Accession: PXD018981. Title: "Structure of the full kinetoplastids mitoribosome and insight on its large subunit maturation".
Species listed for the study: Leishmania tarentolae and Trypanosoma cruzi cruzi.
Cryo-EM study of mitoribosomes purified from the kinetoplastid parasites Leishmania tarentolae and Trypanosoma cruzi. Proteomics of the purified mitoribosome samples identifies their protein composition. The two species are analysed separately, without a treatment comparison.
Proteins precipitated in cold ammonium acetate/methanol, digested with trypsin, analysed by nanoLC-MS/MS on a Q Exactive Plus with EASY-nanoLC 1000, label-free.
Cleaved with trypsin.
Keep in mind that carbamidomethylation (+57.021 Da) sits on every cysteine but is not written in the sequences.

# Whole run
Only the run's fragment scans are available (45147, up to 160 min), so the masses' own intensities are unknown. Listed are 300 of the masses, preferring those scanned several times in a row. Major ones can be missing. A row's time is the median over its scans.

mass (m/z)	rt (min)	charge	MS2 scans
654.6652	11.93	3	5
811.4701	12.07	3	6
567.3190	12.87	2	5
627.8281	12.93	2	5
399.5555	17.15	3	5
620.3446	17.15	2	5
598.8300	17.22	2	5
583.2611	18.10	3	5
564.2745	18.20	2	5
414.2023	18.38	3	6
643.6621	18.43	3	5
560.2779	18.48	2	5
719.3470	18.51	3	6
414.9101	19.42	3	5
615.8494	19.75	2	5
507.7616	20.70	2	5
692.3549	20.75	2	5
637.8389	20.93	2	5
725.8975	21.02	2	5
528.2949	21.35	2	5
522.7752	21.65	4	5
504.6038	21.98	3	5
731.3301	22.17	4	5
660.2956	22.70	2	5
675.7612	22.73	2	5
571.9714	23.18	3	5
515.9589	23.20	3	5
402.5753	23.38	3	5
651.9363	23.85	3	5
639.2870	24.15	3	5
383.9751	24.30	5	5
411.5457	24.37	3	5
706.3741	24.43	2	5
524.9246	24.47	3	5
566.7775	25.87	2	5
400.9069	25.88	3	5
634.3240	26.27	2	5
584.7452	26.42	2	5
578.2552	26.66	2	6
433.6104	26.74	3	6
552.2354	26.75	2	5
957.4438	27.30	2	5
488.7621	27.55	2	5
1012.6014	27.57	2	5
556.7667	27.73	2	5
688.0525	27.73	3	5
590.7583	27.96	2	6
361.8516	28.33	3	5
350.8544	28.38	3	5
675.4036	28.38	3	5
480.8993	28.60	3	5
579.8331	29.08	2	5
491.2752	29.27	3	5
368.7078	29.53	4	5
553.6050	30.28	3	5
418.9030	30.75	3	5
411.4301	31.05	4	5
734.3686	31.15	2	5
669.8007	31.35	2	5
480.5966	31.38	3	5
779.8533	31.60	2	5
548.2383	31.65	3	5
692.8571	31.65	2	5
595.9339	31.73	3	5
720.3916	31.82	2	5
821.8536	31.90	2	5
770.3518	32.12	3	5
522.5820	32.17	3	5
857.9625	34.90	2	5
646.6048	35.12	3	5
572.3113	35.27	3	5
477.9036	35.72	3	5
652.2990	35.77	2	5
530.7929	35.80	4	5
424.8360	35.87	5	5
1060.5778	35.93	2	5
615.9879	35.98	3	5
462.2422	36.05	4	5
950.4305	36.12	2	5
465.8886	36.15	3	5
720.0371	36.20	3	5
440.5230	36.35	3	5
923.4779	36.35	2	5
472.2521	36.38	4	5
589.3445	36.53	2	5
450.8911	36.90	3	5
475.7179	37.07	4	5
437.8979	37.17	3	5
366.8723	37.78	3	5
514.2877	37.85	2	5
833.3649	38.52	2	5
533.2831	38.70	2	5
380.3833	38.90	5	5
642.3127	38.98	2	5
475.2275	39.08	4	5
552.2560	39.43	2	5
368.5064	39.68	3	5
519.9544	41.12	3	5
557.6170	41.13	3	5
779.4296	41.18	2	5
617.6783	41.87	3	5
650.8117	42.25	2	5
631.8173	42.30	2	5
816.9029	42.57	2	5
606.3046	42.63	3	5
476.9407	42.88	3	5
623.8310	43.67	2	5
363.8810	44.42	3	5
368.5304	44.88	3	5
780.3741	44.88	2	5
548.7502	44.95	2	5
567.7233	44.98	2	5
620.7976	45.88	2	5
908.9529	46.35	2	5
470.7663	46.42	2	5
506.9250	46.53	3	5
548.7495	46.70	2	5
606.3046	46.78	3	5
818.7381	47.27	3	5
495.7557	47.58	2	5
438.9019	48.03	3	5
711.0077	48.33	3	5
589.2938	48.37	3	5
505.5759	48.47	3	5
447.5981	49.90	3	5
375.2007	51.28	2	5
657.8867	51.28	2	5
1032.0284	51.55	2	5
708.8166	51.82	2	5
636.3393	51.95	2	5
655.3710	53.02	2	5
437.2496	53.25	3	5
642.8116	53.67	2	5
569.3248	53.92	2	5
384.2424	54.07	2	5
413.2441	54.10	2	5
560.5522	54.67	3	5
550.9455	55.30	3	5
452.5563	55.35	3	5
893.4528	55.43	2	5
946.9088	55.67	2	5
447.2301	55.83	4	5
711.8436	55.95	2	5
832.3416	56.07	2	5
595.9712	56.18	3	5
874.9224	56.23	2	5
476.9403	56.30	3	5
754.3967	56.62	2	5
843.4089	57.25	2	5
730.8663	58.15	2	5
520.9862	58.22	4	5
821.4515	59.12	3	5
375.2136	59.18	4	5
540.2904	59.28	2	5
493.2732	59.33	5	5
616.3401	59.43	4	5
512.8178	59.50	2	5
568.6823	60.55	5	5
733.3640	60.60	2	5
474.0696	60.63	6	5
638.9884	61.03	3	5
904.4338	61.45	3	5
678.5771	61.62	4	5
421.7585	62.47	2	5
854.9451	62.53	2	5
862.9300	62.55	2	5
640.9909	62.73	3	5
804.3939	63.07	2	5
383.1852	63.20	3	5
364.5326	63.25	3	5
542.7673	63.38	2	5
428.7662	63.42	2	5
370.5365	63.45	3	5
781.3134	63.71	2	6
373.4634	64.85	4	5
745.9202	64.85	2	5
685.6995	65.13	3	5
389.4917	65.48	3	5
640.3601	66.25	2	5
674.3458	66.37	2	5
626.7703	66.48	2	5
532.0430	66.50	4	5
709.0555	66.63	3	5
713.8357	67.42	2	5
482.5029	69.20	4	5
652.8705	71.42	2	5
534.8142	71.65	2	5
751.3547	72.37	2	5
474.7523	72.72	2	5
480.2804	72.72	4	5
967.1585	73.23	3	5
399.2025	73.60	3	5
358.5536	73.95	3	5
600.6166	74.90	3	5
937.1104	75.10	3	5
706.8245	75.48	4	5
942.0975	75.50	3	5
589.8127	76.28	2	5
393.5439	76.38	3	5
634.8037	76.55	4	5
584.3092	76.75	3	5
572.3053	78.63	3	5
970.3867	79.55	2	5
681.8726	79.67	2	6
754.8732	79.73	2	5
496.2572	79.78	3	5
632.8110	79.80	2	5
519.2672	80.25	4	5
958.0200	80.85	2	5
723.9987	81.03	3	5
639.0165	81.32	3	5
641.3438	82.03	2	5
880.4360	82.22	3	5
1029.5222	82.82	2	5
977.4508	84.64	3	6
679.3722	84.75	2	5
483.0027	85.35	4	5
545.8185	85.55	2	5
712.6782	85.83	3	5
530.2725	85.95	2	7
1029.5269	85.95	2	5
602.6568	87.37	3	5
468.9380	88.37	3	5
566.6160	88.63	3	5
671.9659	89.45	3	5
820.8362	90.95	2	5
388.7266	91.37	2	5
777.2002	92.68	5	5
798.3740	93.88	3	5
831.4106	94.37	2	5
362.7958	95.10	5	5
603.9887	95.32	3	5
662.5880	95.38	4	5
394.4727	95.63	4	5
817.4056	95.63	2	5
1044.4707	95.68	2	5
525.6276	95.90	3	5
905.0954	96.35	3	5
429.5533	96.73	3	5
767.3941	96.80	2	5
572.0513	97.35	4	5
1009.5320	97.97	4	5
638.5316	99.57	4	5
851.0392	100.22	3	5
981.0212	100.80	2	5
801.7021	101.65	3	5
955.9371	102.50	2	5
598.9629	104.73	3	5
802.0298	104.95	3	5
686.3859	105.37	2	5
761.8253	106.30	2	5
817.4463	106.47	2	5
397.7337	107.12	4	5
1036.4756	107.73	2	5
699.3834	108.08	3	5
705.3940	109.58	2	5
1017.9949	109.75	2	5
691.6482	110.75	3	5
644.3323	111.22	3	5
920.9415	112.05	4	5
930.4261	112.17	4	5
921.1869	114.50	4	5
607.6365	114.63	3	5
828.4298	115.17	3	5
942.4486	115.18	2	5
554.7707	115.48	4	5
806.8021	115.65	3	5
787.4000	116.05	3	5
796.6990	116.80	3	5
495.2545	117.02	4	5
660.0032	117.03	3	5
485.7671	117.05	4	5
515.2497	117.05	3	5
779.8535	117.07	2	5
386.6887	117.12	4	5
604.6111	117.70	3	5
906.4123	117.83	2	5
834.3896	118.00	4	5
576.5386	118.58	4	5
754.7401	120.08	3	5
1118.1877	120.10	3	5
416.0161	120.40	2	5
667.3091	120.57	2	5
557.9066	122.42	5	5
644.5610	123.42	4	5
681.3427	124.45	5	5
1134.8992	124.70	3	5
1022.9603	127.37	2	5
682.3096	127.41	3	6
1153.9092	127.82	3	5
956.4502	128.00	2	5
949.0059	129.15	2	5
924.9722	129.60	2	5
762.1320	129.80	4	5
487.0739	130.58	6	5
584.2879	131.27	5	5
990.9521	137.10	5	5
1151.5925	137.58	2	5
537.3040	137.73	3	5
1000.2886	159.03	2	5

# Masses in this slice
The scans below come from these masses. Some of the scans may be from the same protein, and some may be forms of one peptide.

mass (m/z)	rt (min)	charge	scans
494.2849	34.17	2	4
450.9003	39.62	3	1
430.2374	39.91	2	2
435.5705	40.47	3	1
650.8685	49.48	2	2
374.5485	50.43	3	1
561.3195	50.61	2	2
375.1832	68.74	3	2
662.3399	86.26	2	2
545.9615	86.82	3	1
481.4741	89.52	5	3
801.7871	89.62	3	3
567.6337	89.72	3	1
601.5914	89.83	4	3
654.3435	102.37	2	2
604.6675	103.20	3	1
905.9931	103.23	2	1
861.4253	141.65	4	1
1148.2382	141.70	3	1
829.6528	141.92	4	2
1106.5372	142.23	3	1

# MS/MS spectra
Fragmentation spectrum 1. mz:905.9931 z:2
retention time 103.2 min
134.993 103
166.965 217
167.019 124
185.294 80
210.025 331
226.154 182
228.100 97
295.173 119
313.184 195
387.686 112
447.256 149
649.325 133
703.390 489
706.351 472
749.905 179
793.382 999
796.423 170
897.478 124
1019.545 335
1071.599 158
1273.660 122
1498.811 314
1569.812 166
Peptide: QLAPKDSPTGIPGFNRI
ID confidence: 90%
From: Uncharacterized protein (ECC02_003932, A0A7J6Y984, Trypanosoma cruzi)
Matched peaks: 703.390 (y6); 1071.599 (y10); 1273.660 (y12); 1498.811 (y14); 749.905 (y14^2); 1569.812 (y15); 313.184 (b3); 295.173 (b3-H2O); 897.478 (p-NH3^2)

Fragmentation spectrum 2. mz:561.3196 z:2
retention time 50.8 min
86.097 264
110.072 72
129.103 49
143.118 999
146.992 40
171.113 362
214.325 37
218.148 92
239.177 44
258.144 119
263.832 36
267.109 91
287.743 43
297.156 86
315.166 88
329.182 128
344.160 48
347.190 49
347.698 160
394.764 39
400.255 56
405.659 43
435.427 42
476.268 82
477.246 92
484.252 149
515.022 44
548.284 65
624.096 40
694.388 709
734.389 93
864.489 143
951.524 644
Peptide: AVSGLPLHEAK
ID confidence: 99%
From: Ribosomal protein L7/L12 (ECC02_006777, A0A7J6Y0L3, Trypanosoma cruzi)
Matched peaks: 218.148 (y2); 347.190 (y3); 484.252 (y4); 694.388 (y6); 347.698 (y6^2); 864.489 (y8); 951.524 (y9); 476.268 (y9^2); 171.113 (b2); 258.144 (b3); 315.166 (b4); 129.103 (y1-H2O); 329.182 (y3-H2O); 297.156 (b4-H2O); 143.118 (a2); 267.109 (HE internal); 477.246 (PLHE internal); 548.284 (PLHEA internal); 86.097 (immonium L/I); 110.072 (immonium H)

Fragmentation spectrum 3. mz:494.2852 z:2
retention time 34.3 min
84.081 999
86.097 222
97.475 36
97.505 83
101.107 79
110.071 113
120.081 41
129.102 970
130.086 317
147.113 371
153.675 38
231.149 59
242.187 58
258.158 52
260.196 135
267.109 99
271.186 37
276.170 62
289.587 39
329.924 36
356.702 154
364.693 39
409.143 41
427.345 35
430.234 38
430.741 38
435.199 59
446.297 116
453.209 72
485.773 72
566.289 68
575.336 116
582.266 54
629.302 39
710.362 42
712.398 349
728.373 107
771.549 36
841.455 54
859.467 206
Peptide: KFHESVLK
ID confidence: 99%
From: Ribosomal protein L7/L12 (ECC02_006777, A0A7J6Y0L3, Trypanosoma cruzi)
Matched peaks: 147.113 (y1); 260.196 (y2); 446.297 (y4); 575.336 (y5); 712.398 (y6); 356.702 (y6^2); 859.467 (y7); 430.234 (y7^2); 276.170 (b2); 629.302 (b5); 728.373 (b6); 364.693 (b6^2); 841.455 (b7); 129.102 (y1-H2O); 130.086 (y1-NH3); 242.187 (y2-H2O); 258.158 (b2-H2O); 710.362 (b6-H2O); 101.107 (a1); 485.773 (p-NH3^2); 267.109 (HE internal); 453.209 (HESV internal); 84.081 (immonium K-NH3); 86.097 (immonium L/I); 110.071 (immonium H); 120.081 (immonium F)

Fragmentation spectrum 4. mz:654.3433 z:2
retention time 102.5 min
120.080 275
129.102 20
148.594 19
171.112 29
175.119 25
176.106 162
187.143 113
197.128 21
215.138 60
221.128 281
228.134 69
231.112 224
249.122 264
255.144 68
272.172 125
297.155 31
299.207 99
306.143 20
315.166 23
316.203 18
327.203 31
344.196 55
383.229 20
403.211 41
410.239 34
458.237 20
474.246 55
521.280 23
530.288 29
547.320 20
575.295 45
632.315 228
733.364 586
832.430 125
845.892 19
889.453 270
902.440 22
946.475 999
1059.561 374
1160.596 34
Peptide: FTIGGVTGTAMPR
ID confidence: 99%
From: Ribosomal protein L7/L12 (ECC02_006777, A0A7J6Y0L3, Trypanosoma cruzi)
Matched peaks: 175.119 (y1); 272.172 (y2); 403.211 (y3); 474.246 (y4); 575.295 (y5); 632.315 (y6); 733.364 (y7); 832.430 (y8); 889.453 (y9); 946.475 (y10); 1059.561 (y11); 530.288 (y11^2); 1160.596 (y12); 249.122 (b2); 255.144 (y2-NH3); 521.280 (y11-H2O^2); 231.112 (b2-H2O); 344.196 (b3-H2O); 458.237 (b5-H2O); 221.128 (a2); 171.112 (IG internal); 187.143 (TI-CO internal); 197.128 (TI-H2O internal); 215.138 (TI internal); 228.134 (IGG internal); 315.166 (GGVT internal); 327.203 (IGGV internal); 120.080 (immonium F)

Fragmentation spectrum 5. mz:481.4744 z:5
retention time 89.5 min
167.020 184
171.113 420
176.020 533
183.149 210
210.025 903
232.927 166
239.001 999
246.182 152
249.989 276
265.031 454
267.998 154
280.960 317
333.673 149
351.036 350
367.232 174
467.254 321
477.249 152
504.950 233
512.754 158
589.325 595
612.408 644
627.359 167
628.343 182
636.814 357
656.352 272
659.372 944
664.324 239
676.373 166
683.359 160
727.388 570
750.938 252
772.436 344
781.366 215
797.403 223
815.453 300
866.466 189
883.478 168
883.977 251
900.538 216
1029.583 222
Peptide: AVSGLPLHEAKTAVEKCPGVLVK
ID confidence: 90%
From: Ribosomal protein L7/L12 (ECC02_006777, A0A7J6Y0L3, Trypanosoma cruzi)
Matched peaks: 246.182 (y2); 612.408 (y6); 772.436 (y7); 900.538 (y8); 1029.583 (y9); 883.478 (y16^2); 589.325 (y16^3); 659.372 (y18^3); 171.113 (b2); 367.232 (PGVL internal); 477.249 (PLHE internal); 676.373 (PLHEAK internal); 883.977 (y16^2+i)

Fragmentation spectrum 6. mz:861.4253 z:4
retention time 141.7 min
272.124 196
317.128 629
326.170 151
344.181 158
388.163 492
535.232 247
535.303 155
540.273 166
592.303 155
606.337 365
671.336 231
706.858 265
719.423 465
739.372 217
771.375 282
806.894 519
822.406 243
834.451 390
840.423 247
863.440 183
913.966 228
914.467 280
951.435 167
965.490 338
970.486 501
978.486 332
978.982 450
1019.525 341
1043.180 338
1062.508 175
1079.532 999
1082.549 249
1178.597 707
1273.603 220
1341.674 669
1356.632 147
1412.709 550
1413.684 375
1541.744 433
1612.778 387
Peptide: GMQAFPLRDGAETIETIAEAYVNMDLATMRK
ID confidence: 99%
From: Ribosomal protein L7/L12 (ECC02_006777, A0A7J6Y0L3, Trypanosoma cruzi)
Matched peaks: 535.303 (y4); 606.337 (y5); 719.423 (y6); 834.451 (y7); 965.490 (y8); 1079.532 (y9); 540.273 (y9^2); 1178.597 (y10); 1341.674 (y11); 671.336 (y11^2); 1412.709 (y12); 706.858 (y12^2); 1541.744 (y13); 771.375 (y13^2); 1612.778 (y14); 806.894 (y14^2); 863.440 (y15^2); 913.966 (y16^2); 978.486 (y17^2); 317.128 (b3); 388.163 (b4); 535.232 (b5); 1273.603 (b12); 1062.508 (y9-NH3); 1356.632 (b13-H2O); 272.124 (AEA internal); 326.170 (ETI-H2O internal); 344.181 (ETI internal); 914.467 (y16^2+i); 978.982 (y17^2+i)

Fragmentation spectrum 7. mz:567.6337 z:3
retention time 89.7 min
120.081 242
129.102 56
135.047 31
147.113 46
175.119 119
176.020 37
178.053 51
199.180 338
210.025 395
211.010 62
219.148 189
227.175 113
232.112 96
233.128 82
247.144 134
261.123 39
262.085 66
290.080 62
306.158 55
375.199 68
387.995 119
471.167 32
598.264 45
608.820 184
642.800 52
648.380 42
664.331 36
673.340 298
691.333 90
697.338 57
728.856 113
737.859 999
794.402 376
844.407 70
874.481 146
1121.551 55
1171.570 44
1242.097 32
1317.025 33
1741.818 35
Peptide: LLEEETVRNIEAER
ID confidence: 90%
From: Uncharacterized protein (ECC02_003932, A0A7J6Y984, Trypanosoma cruzi)
Matched peaks: 175.119 (y1); 375.199 (y3); 608.820 (y10^2); 673.340 (y11^2); 737.859 (y12^2); 794.402 (y13^2); 227.175 (b2); 664.331 (y11-H2O^2); 728.856 (y12-H2O^2); 697.338 (b6-H2O); 199.180 (a2)

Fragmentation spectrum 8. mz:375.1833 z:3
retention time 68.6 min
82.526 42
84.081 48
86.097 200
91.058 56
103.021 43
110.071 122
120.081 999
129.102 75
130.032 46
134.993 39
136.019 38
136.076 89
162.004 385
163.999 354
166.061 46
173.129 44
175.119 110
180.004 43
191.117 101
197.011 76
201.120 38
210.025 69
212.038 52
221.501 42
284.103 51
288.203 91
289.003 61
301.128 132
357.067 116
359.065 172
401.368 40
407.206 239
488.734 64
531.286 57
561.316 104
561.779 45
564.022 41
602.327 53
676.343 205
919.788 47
Peptide: FYHDCLIR
ID confidence: 99%
From: Uncharacterized protein (ECC02_003932, A0A7J6Y984, Trypanosoma cruzi)
Matched peaks: 175.119 (y1); 288.203 (y2); 561.316 (y4); 676.343 (y5); 407.206 (y6^2); 488.734 (y7^2); 301.128 (YH internal); 86.097 (immonium L/I); 110.071 (immonium H); 120.081 (immonium F); 136.076 (immonium Y)

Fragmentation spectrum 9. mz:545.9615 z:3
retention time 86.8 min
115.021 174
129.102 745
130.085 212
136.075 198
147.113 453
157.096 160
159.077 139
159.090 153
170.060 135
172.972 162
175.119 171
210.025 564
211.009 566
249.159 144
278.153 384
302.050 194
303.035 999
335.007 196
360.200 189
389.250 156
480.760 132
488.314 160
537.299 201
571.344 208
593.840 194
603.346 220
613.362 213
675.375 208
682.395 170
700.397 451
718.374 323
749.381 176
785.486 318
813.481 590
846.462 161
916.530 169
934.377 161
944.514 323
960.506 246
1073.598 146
Peptide: TGQYLLNKDDVLTR
ID confidence: 99%
From: Acyl carrier protein (C3747_276g6, A0A2V2VGL7, Trypanosoma cruzi)
Matched peaks: 175.119 (y1); 389.250 (y3); 488.314 (y4); 603.346 (y5); 718.374 (y6); 846.462 (y7); 960.506 (y8); 480.760 (y8^2); 1073.598 (y9); 537.299 (y9^2); 593.840 (y10^2); 675.375 (y11^2); 159.077 (b2); 136.075 (immonium Y)

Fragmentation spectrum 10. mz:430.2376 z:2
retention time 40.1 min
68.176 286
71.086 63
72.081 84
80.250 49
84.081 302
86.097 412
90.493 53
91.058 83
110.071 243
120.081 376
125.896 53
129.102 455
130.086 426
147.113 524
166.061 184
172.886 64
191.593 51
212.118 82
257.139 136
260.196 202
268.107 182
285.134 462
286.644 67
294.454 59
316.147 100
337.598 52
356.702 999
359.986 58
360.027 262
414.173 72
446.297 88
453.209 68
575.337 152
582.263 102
Compared with scan 3, this peptide measures about 128.10 Da lighter. Shared peaks include scan 3's y1, y2, y4, y5 and y6^2.
Peptide: FHESVLK
ID confidence: 98%
From: Ribosomal protein L7/L12 (ECC02_006777, A0A7J6Y0L3, Trypanosoma cruzi)
Matched peaks: 147.113 (y1); 260.196 (y2); 446.297 (y4); 575.337 (y5); 356.702 (y6^2); 285.134 (b2); 414.173 (b3); 129.102 (y1-H2O); 130.086 (y1-NH3); 582.263 (b5-H2O); 257.139 (a2); 316.147 (ESV internal); 453.209 (HESV internal); 72.081 (immonium V); 84.081 (immonium K-NH3); 86.097 (immonium L/I); 110.071 (immonium H); 120.081 (immonium F)

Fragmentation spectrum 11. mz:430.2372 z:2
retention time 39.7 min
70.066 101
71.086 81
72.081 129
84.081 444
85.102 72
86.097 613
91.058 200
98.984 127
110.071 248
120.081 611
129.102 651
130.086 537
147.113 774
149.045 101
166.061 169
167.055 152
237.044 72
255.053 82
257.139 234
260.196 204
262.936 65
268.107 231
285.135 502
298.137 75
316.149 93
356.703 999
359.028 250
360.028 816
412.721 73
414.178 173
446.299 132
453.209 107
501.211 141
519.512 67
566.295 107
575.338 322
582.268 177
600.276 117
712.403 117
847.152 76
The same precursor as scan 10 and at about the same time. Recurring here: that scan's b2, b3, y1, y2, y4, y5 and y6^2.
Peptide: FHESVLK
ID confidence: 99%
From: Ribosomal protein L7/L12 (ECC02_006777, A0A7J6Y0L3, Trypanosoma cruzi)
Matched peaks: 147.113 (y1); 260.196 (y2); 446.299 (y4); 575.338 (y5); 712.403 (y6); 356.703 (y6^2); 285.135 (b2); 414.178 (b3); 501.211 (b4); 600.276 (b5); 129.102 (y1-H2O); 130.086 (y1-NH3); 582.268 (b5-H2O); 257.139 (a2); 298.137 (ESV-H2O internal); 316.149 (ESV internal); 453.209 (HESV internal); 72.081 (immonium V); 84.081 (immonium K-NH3); 86.097 (immonium L/I); 110.071 (immonium H); 120.081 (immonium F)

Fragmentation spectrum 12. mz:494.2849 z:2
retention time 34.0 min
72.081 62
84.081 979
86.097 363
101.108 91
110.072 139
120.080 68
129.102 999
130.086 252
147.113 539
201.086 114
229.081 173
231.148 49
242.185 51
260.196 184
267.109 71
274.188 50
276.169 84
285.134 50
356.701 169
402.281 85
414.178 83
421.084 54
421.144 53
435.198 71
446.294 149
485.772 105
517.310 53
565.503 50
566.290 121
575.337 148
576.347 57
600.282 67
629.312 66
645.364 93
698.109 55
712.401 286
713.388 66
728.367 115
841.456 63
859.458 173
Same precursor as scan 3 and at about the same time. Shared peaks include that scan's b7, y1, y2, y4, y5, y6, y6^2 and y7.
Peptide: KFHESVLK
ID confidence: 99%
From: Ribosomal protein L7/L12 (ECC02_006777, A0A7J6Y0L3, Trypanosoma cruzi)
Matched peaks: 147.113 (y1); 260.196 (y2); 446.294 (y4); 575.337 (y5); 712.401 (y6); 356.701 (y6^2); 859.458 (y7); 276.169 (b2); 629.312 (b5); 728.367 (b6); 841.456 (b7); 129.102 (y1-H2O); 130.086 (y1-NH3); 242.185 (y2-H2O); 101.108 (a1); 485.772 (p-NH3^2); 267.109 (HE internal); 285.134 (FH internal); 414.178 (FHE internal); 72.081 (immonium V); 84.081 (immonium K-NH3); 86.097 (immonium L/I); 110.072 (immonium H); 120.080 (immonium F)

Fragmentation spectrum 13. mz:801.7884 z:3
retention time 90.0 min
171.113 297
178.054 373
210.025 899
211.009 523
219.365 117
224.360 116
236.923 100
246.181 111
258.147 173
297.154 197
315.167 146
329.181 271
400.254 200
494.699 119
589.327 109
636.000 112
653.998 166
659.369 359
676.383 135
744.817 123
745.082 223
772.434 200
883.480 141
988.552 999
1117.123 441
The same neutral mass as scan 5, in a different charge state and at about the same time. Shared peaks include scan 5's b2, y2, y7 and y16^2.
Peptide: AVSGLPLHEAKTAVEKCPGVLVK
ID confidence: 90%
From: Ribosomal protein L7/L12 (ECC02_006777, A0A7J6Y0L3, Trypanosoma cruzi)
Matched peaks: 246.181 (y2); 772.434 (y7); 883.480 (y16^2); 988.552 (y18^2); 1117.123 (y21^2); 745.082 (y21^3); 171.113 (b2); 258.147 (b3); 315.167 (b4); 297.154 (b4-H2O); 329.181 (EAK internal); 400.254 (KTAV internal)

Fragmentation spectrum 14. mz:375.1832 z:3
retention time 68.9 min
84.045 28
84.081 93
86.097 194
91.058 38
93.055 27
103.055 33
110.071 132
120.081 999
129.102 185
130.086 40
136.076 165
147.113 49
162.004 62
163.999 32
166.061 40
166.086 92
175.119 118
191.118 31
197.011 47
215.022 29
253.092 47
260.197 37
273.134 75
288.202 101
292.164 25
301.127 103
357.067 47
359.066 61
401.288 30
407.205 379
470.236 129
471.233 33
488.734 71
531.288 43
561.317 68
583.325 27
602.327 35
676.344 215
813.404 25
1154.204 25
Same precursor as scan 8 and at about the same time. Shared peaks include that scan's y1, y2, y4, y5, y6^2 and y7^2.
Peptide: FYHDCLIR
ID confidence: 99%
From: Uncharacterized protein (ECC02_003932, A0A7J6Y984, Trypanosoma cruzi)
Matched peaks: 175.119 (y1); 288.202 (y2); 401.288 (y3); 561.317 (y4); 676.344 (y5); 813.404 (y6); 407.205 (y6^2); 488.734 (y7^2); 253.092 (HD internal); 273.134 (YH-CO internal); 301.127 (YH internal); 86.097 (immonium L/I); 110.071 (immonium H); 120.081 (immonium F); 136.076 (immonium Y)

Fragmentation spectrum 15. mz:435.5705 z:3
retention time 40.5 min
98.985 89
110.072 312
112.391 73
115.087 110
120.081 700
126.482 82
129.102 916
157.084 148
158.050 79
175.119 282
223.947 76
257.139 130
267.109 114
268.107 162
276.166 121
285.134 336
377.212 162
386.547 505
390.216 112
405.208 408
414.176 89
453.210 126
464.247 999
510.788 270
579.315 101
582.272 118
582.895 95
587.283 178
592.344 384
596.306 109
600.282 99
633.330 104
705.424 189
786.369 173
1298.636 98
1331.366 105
Against scan 10, the neutral mass is about 445.23 Da heavier. Recurring here: scan 10's b2 and b3. Moved by the same mass, divided by the ion's charge: scan 10's y1 to 592.344 (y5 here), y2 to 705.424 (y6 here), y6^2 to 579.315 (y10^2 here).
Peptide: FHESVLKSTTR
ID confidence: 99%
From: Ribosomal protein L7/L12 (ECC02_006777, A0A7J6Y0L3, Trypanosoma cruzi)
Matched peaks: 175.119 (y1); 276.166 (y2); 377.212 (y3); 464.247 (y4); 592.344 (y5); 705.424 (y6); 510.788 (y9^2); 579.315 (y10^2); 386.547 (y10^3); 285.134 (b2); 414.176 (b3); 600.282 (b5); 582.272 (b5-H2O); 257.139 (a2); 267.109 (HE internal); 453.210 (HESV internal); 110.072 (immonium H); 120.081 (immonium F)

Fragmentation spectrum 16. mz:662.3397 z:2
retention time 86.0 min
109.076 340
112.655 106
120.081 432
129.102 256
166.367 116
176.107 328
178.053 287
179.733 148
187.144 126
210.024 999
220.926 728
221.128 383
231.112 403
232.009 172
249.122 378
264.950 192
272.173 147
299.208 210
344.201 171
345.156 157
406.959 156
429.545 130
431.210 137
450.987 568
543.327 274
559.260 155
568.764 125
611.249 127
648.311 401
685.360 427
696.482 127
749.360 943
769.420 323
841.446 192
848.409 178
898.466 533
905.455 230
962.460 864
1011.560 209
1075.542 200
Relative to scan 4, the neutral mass is about 15.99 Da heavier. The peaks in common include that scan's b2 and y2. Moved by the same mass: that scan's y6 to 648.311, y7 to 749.360, y10 to 962.460, y11 to 1075.542.
Peptide: FTIGGVTGTAM[Oxidation]PR
ID confidence: 99%
From: Ribosomal protein L7/L12 (ECC02_006777, A0A7J6Y0L3, Trypanosoma cruzi)
Matched peaks: 272.173 (y2); 648.311 (y6); 749.360 (y7); 962.460 (y10); 1075.542 (y11); 249.122 (b2); 905.455 (b10); 685.360 (y7-CH4SO); 841.446 (y9-CH4SO); 898.466 (y10-CH4SO); 1011.560 (y11-CH4SO); 231.112 (b2-H2O); 344.201 (b3-H2O); 221.128 (a2); 120.081 (immonium F)

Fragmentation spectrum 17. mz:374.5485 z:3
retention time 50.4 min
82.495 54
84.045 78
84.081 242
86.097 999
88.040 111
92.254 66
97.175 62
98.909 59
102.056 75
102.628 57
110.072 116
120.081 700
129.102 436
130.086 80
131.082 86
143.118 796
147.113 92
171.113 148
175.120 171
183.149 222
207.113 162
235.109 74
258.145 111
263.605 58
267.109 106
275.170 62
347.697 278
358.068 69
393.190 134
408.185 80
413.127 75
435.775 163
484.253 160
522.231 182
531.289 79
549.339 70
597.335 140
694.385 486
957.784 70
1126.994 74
Same neutral mass as scan 2, in a different charge state and at about the same time. Recurring here: that scan's b2, b3, y4, y6 and y6^2.
Peptide: AVSGLPLHEAK
ID confidence: 99%
From: Ribosomal protein L7/L12 (ECC02_006777, A0A7J6Y0L3, Trypanosoma cruzi)
Matched peaks: 147.113 (y1); 484.253 (y4); 597.335 (y5); 694.385 (y6); 347.697 (y6^2); 171.113 (b2); 258.145 (b3); 129.102 (y1-H2O); 130.086 (y1-NH3); 143.118 (a2); 267.109 (HE internal); 84.045 (immonium E-H2O); 84.081 (immonium K-NH3); 86.097 (immonium L/I); 102.056 (immonium E); 110.072 (immonium H)

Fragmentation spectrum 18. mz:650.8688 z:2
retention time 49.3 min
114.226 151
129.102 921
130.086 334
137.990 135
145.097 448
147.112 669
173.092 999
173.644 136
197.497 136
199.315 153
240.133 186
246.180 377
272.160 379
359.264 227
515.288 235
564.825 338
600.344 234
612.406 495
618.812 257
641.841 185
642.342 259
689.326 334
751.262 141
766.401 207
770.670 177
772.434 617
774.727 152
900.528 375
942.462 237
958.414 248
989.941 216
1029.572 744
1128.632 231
Relative to scan 5, the neutral mass is about 1102.61 Da lighter. Recurring here: scan 5's y2, y6, y7, y8 and y9.
Peptide: TAVEKCPGVLVK
ID confidence: 99%
From: Ribosomal protein L7/L12 (ECC02_006777, A0A7J6Y0L3, Trypanosoma cruzi)
Matched peaks: 147.112 (y1); 246.180 (y2); 359.264 (y3); 612.406 (y6); 772.434 (y7); 900.528 (y8); 1029.572 (y9); 515.288 (y9^2); 1128.632 (y10); 564.825 (y10^2); 600.344 (y11^2); 173.092 (b2); 272.160 (b3); 689.326 (b6); 942.462 (b9); 129.102 (y1-H2O); 130.086 (y1-NH3); 145.097 (a2)

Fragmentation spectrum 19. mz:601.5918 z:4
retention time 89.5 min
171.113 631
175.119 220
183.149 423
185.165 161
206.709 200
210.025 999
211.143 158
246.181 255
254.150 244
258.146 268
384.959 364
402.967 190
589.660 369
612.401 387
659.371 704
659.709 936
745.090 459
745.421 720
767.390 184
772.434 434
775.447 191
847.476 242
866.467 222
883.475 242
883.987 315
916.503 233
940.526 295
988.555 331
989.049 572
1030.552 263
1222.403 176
The same neutral mass as scan 5, at another charge and at about the same time. Recurring here: that scan's b2, y2, y6, y7, y16^2 and y18^3.
Peptide: AVSGLPLHEAKTAVEKCPGVLVK
ID confidence: 90%
From: Ribosomal protein L7/L12 (ECC02_006777, A0A7J6Y0L3, Trypanosoma cruzi)
Matched peaks: 246.181 (y2); 612.401 (y6); 772.434 (y7); 883.475 (y16^2); 988.555 (y18^2); 659.371 (y18^3); 745.090 (y21^3); 171.113 (b2); 258.146 (b3); 775.447 (b8); 254.150 (PGV internal); 659.709 (y18^3+i); 745.421 (y21^3+i); 989.049 (y18^2+i)

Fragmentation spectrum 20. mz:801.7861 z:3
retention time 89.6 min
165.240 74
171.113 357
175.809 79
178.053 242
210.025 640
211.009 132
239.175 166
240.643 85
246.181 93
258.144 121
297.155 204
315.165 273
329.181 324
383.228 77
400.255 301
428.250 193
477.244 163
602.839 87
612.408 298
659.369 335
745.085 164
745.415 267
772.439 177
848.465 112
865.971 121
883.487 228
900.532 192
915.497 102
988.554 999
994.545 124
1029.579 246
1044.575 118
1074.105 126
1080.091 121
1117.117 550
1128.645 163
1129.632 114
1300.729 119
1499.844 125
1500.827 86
The same neutral mass as scan 5, at another charge and at about the same time. Shared peaks include scan 5's b2, y2, y6, y7, y8, y9 and y16^2.
Peptide: AVSGLPLHEAKTAVEKCPGVLVK
ID confidence: 99%
From: Ribosomal protein L7/L12 (ECC02_006777, A0A7J6Y0L3, Trypanosoma cruzi)
Matched peaks: 246.181 (y2); 612.408 (y6); 772.439 (y7); 900.532 (y8); 1029.579 (y9); 1128.645 (y10); 1300.729 (y12); 883.487 (y16^2); 988.554 (y18^2); 1117.117 (y21^2); 745.085 (y21^3); 171.113 (b2); 258.144 (b3); 315.165 (b4); 428.250 (b5); 602.839 (b12^2); 297.155 (b4-H2O); 400.255 (a5); 329.181 (EAK internal); 477.244 (PLHE internal); 745.415 (y21^3+i)

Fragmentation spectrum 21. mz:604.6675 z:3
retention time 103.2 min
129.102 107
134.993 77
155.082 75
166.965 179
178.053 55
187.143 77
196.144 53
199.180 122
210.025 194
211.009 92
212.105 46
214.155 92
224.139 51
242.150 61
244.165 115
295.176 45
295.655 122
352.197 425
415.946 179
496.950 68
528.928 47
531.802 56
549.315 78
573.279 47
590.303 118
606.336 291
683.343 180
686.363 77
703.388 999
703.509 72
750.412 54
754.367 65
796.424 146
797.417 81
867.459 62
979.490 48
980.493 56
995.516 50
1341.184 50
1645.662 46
Peptide: QLAPKDSPTGIPGFNRI at M+1
ID confidence: 90%
From: Uncharacterized protein (ECC02_003932, A0A7J6Y984, Trypanosoma cruzi)
Matched peaks: 549.315 (y4); 606.336 (y5); 703.388 (y6); 352.197 (y6^2); 242.150 (b2); 995.516 (b10); 686.363 (y6-NH3); 224.139 (b2-H2O); 295.176 (b3-H2O); 214.155 (a2); 155.082 (PG internal)

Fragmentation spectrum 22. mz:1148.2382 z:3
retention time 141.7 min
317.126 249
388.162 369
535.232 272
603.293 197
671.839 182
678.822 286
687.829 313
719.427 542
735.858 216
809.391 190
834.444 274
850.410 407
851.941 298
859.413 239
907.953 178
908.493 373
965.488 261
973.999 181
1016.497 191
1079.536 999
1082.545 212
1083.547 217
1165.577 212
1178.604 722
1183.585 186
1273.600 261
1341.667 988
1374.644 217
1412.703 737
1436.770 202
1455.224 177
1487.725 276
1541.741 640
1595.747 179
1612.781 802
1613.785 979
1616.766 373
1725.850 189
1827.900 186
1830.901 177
The same neutral mass as scan 6, in a different charge state and at about the same time. The peaks in common include scan 6's y7, y8, y9, y10, y11, y12, y13 and y14.
Peptide: GMQAFPLRDGAETIETIAEAYVNMDLATMRK
ID confidence: 90%
From: Ribosomal protein L7/L12 (ECC02_006777, A0A7J6Y0L3, Trypanosoma cruzi)
Matched peaks: 719.427 (y6); 834.444 (y7); 965.488 (y8); 1079.536 (y9); 1178.604 (y10); 1341.667 (y11); 1412.703 (y12); 1541.741 (y13); 1612.781 (y14); 1725.850 (y15); 317.126 (b3); 388.162 (b4); 535.232 (b5); 1016.497 (b9); 1273.600 (b12); 1374.644 (b13); 687.829 (b13^2); 1487.725 (b14); 1616.766 (b15); 859.413 (b16^2); 1830.901 (b17); 1595.747 (y14-NH3); 678.822 (b13-H2O^2); 735.858 (b14-NH3^2); 850.410 (b16-H2O^2); 1613.785 (y14+i)

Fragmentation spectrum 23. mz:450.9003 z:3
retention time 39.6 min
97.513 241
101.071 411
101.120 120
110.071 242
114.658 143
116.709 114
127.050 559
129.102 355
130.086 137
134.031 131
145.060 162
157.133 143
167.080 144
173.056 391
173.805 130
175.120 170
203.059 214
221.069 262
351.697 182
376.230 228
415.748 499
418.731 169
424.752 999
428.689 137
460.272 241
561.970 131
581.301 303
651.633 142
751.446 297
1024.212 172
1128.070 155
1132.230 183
Peptide: GDQMAPPKELHK
ID confidence: 85%
From: Uncharacterized protein (ECC02_003932, A0A7J6Y984, Trypanosoma cruzi)
Matched peaks: 751.446 (y6); 376.230 (y6^2); 424.752 (y7^2); 460.272 (y8^2); 173.056 (b2); 129.102 (y1-H2O); 130.086 (y1-NH3); 415.748 (y7-H2O^2); 581.301 (y10-NH3^2); 145.060 (a2); 101.071 (immonium Q); 110.071 (immonium H)

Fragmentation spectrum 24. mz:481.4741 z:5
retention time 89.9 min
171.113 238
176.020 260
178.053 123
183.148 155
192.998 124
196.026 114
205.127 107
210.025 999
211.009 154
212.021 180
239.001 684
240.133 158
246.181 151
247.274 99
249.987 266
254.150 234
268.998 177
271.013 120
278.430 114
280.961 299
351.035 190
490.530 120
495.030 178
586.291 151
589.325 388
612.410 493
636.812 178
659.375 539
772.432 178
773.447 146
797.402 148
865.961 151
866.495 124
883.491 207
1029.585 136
Same precursor as scan 5 and at about the same time. Shared peaks include scan 5's b2, y2, y6, y7, y9, y16^2, y16^3 and y18^3.
Peptide: AVSGLPLHEAKTAVEKCPGVLVK
ID confidence: 90%
From: Ribosomal protein L7/L12 (ECC02_006777, A0A7J6Y0L3, Trypanosoma cruzi)
Matched peaks: 246.181 (y2); 612.410 (y6); 772.432 (y7); 1029.585 (y9); 883.491 (y16^2); 589.325 (y16^3); 659.375 (y18^3); 171.113 (b2); 240.133 (b3-H2O); 254.150 (PGV internal)

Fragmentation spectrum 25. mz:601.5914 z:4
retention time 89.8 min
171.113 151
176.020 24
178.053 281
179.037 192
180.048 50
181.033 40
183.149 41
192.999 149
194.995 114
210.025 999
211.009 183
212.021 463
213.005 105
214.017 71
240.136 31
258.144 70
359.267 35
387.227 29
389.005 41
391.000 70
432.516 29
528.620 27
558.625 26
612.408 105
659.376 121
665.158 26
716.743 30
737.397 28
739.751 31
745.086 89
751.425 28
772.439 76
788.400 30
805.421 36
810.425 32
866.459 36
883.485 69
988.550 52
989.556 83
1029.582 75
The same neutral mass as scan 20, at another charge and at about the same time. Shared peaks include that scan's b2, b3, y6, y7, y9, y16^2, y18^2 and y21^3.
Peptide: AVSGLPLHEAKTAVEKCPGVLVK
ID confidence: 90%
From: Ribosomal protein L7/L12 (ECC02_006777, A0A7J6Y0L3, Trypanosoma cruzi)
Matched peaks: 359.267 (y3); 612.408 (y6); 772.439 (y7); 1029.582 (y9); 883.485 (y16^2); 988.550 (y18^2); 659.376 (y18^3); 745.086 (y21^3); 171.113 (b2); 258.144 (b3); 240.136 (b3-H2O)

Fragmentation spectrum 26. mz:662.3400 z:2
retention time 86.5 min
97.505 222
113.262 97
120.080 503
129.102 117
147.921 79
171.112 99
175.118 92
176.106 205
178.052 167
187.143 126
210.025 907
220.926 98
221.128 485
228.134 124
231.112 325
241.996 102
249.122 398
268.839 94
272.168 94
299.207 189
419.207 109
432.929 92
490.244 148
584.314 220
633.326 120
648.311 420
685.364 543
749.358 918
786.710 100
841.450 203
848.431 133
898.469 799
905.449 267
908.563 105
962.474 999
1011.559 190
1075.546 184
Same precursor as scan 16 and at about the same time. Recurring here: scan 16's b2, y2, y6, y7, y10 and y11.
Peptide: FTIGGVTGTAM[Oxidation]PR
ID confidence: 99%
From: Ribosomal protein L7/L12 (ECC02_006777, A0A7J6Y0L3, Trypanosoma cruzi)
Matched peaks: 175.118 (y1); 272.168 (y2); 419.207 (y3); 490.244 (y4); 648.311 (y6); 749.358 (y7); 848.431 (y8); 905.449 (y9); 962.474 (y10); 1075.546 (y11); 249.122 (b2); 584.314 (y6-CH4SO); 685.364 (y7-CH4SO); 841.450 (y9-CH4SO); 898.469 (y10-CH4SO); 1011.559 (y11-CH4SO); 231.112 (b2-H2O); 221.128 (a2); 171.112 (IG internal); 228.134 (IGG internal); 120.080 (immonium F)

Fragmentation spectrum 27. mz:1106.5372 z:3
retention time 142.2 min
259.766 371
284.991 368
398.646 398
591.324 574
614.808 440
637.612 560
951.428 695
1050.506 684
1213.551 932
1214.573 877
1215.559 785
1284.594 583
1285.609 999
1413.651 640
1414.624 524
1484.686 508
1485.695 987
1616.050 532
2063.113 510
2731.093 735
Peptide: GMQAFPLRDGAETIETIAEAYVNMDLATMR at M+3
ID confidence: 90%
From: Ribosomal protein L7/L12 (ECC02_006777, A0A7J6Y0L3, Trypanosoma cruzi)
Matched peaks: 591.324 (y5); 951.428 (y8); 1050.506 (y9); 1213.551 (y10); 1284.594 (y11); 1413.651 (y12); 1484.686 (y13); 1285.609 (y23^2); 1485.695 (y13+i)

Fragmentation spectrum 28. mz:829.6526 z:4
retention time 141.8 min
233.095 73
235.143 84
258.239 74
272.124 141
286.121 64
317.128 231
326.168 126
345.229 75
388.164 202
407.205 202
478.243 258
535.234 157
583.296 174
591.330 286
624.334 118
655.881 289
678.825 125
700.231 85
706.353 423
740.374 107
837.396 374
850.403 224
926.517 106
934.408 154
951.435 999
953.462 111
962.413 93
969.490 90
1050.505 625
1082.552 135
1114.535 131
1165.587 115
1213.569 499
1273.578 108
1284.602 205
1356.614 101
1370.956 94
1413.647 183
Peptide: GMQAFPLRDGAETIETIAEAYVNMDLATMR at M+1
ID confidence: 90%
From: Ribosomal protein L7/L12 (ECC02_006777, A0A7J6Y0L3, Trypanosoma cruzi)
Matched peaks: 407.205 (y3); 478.243 (y4); 591.330 (y5); 706.353 (y6); 837.396 (y7); 951.435 (y8); 1050.505 (y9); 1213.569 (y10); 1284.602 (y11); 1413.647 (y12); 317.128 (b3); 388.164 (b4); 535.234 (b5); 934.408 (y8-NH3); 678.825 (b13-H2O^2); 850.403 (b16-H2O^2); 233.095 (TM internal); 272.124 (AEA internal)

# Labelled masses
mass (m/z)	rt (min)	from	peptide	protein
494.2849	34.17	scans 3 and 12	KFHESVLK	Ribosomal protein L7/L12 (A0A7J6Y0L3)
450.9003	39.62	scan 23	GDQMAPPKELHK	Uncharacterized protein (A0A7J6Y984)
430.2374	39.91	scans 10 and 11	FHESVLK	Ribosomal protein L7/L12 (A0A7J6Y0L3)
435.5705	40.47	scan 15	FHESVLKSTTR	Ribosomal protein L7/L12 (A0A7J6Y0L3)
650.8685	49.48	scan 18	TAVEKCPGVLVK	Ribosomal protein L7/L12 (A0A7J6Y0L3)
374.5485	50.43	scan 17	AVSGLPLHEAK	Ribosomal protein L7/L12 (A0A7J6Y0L3)
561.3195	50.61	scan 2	AVSGLPLHEAK	Ribosomal protein L7/L12 (A0A7J6Y0L3)
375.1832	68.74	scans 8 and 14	FYHDCLIR	Uncharacterized protein (A0A7J6Y984)
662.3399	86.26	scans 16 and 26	FTIGGVTGTAM[Oxidation]PR	Ribosomal protein L7/L12 (A0A7J6Y0L3)
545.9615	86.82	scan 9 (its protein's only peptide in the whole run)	TGQYLLNKDDVLTR	Acyl carrier protein (A0A2V2VGL7) (rests on one peptide)
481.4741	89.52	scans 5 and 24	AVSGLPLHEAKTAVEKCPGVLVK	Ribosomal protein L7/L12 (A0A7J6Y0L3)
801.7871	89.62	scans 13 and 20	AVSGLPLHEAKTAVEKCPGVLVK	Ribosomal protein L7/L12 (A0A7J6Y0L3)
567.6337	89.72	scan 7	LLEEETVRNIEAER	Uncharacterized protein (A0A7J6Y984)
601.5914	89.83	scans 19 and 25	AVSGLPLHEAKTAVEKCPGVLVK	Ribosomal protein L7/L12 (A0A7J6Y0L3)
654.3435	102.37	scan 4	FTIGGVTGTAMPR	Ribosomal protein L7/L12 (A0A7J6Y0L3)
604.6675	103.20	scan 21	QLAPKDSPTGIPGFNRI at M+1	Uncharacterized protein (A0A7J6Y984)
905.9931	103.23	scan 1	QLAPKDSPTGIPGFNRI	Uncharacterized protein (A0A7J6Y984)
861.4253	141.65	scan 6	GMQAFPLRDGAETIETIAEAYVNMDLATMRK	Ribosomal protein L7/L12 (A0A7J6Y0L3)
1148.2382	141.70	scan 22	GMQAFPLRDGAETIETIAEAYVNMDLATMRK	Ribosomal protein L7/L12 (A0A7J6Y0L3)
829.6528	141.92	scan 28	GMQAFPLRDGAETIETIAEAYVNMDLATMR at M+1	Ribosomal protein L7/L12 (A0A7J6Y0L3)
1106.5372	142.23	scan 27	GMQAFPLRDGAETIETIAEAYVNMDLATMR at M+3	Ribosomal protein L7/L12 (A0A7J6Y0L3)

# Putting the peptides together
- Scans 1, 7, 8, 14, 21 and 23: 4 peptides of Uncharacterized protein (ECC02_003932, A0A7J6Y984, Trypanosoma cruzi). These scans cover residues 276-283, 348-373 and 421-437 of its 437 residues.
- Scans 2, 3, 4, 5, 6, 10, 11, 12, 13, 15, 16, 17, 18, 19, 20, 22, 24, 25, 26, 27 and 28: 9 peptides of Ribosomal protein L7/L12 (ECC02_006777, A0A7J6Y0L3, Trypanosoma cruzi). These scans cover residues 20-74 and 160-182 of its 206 residues.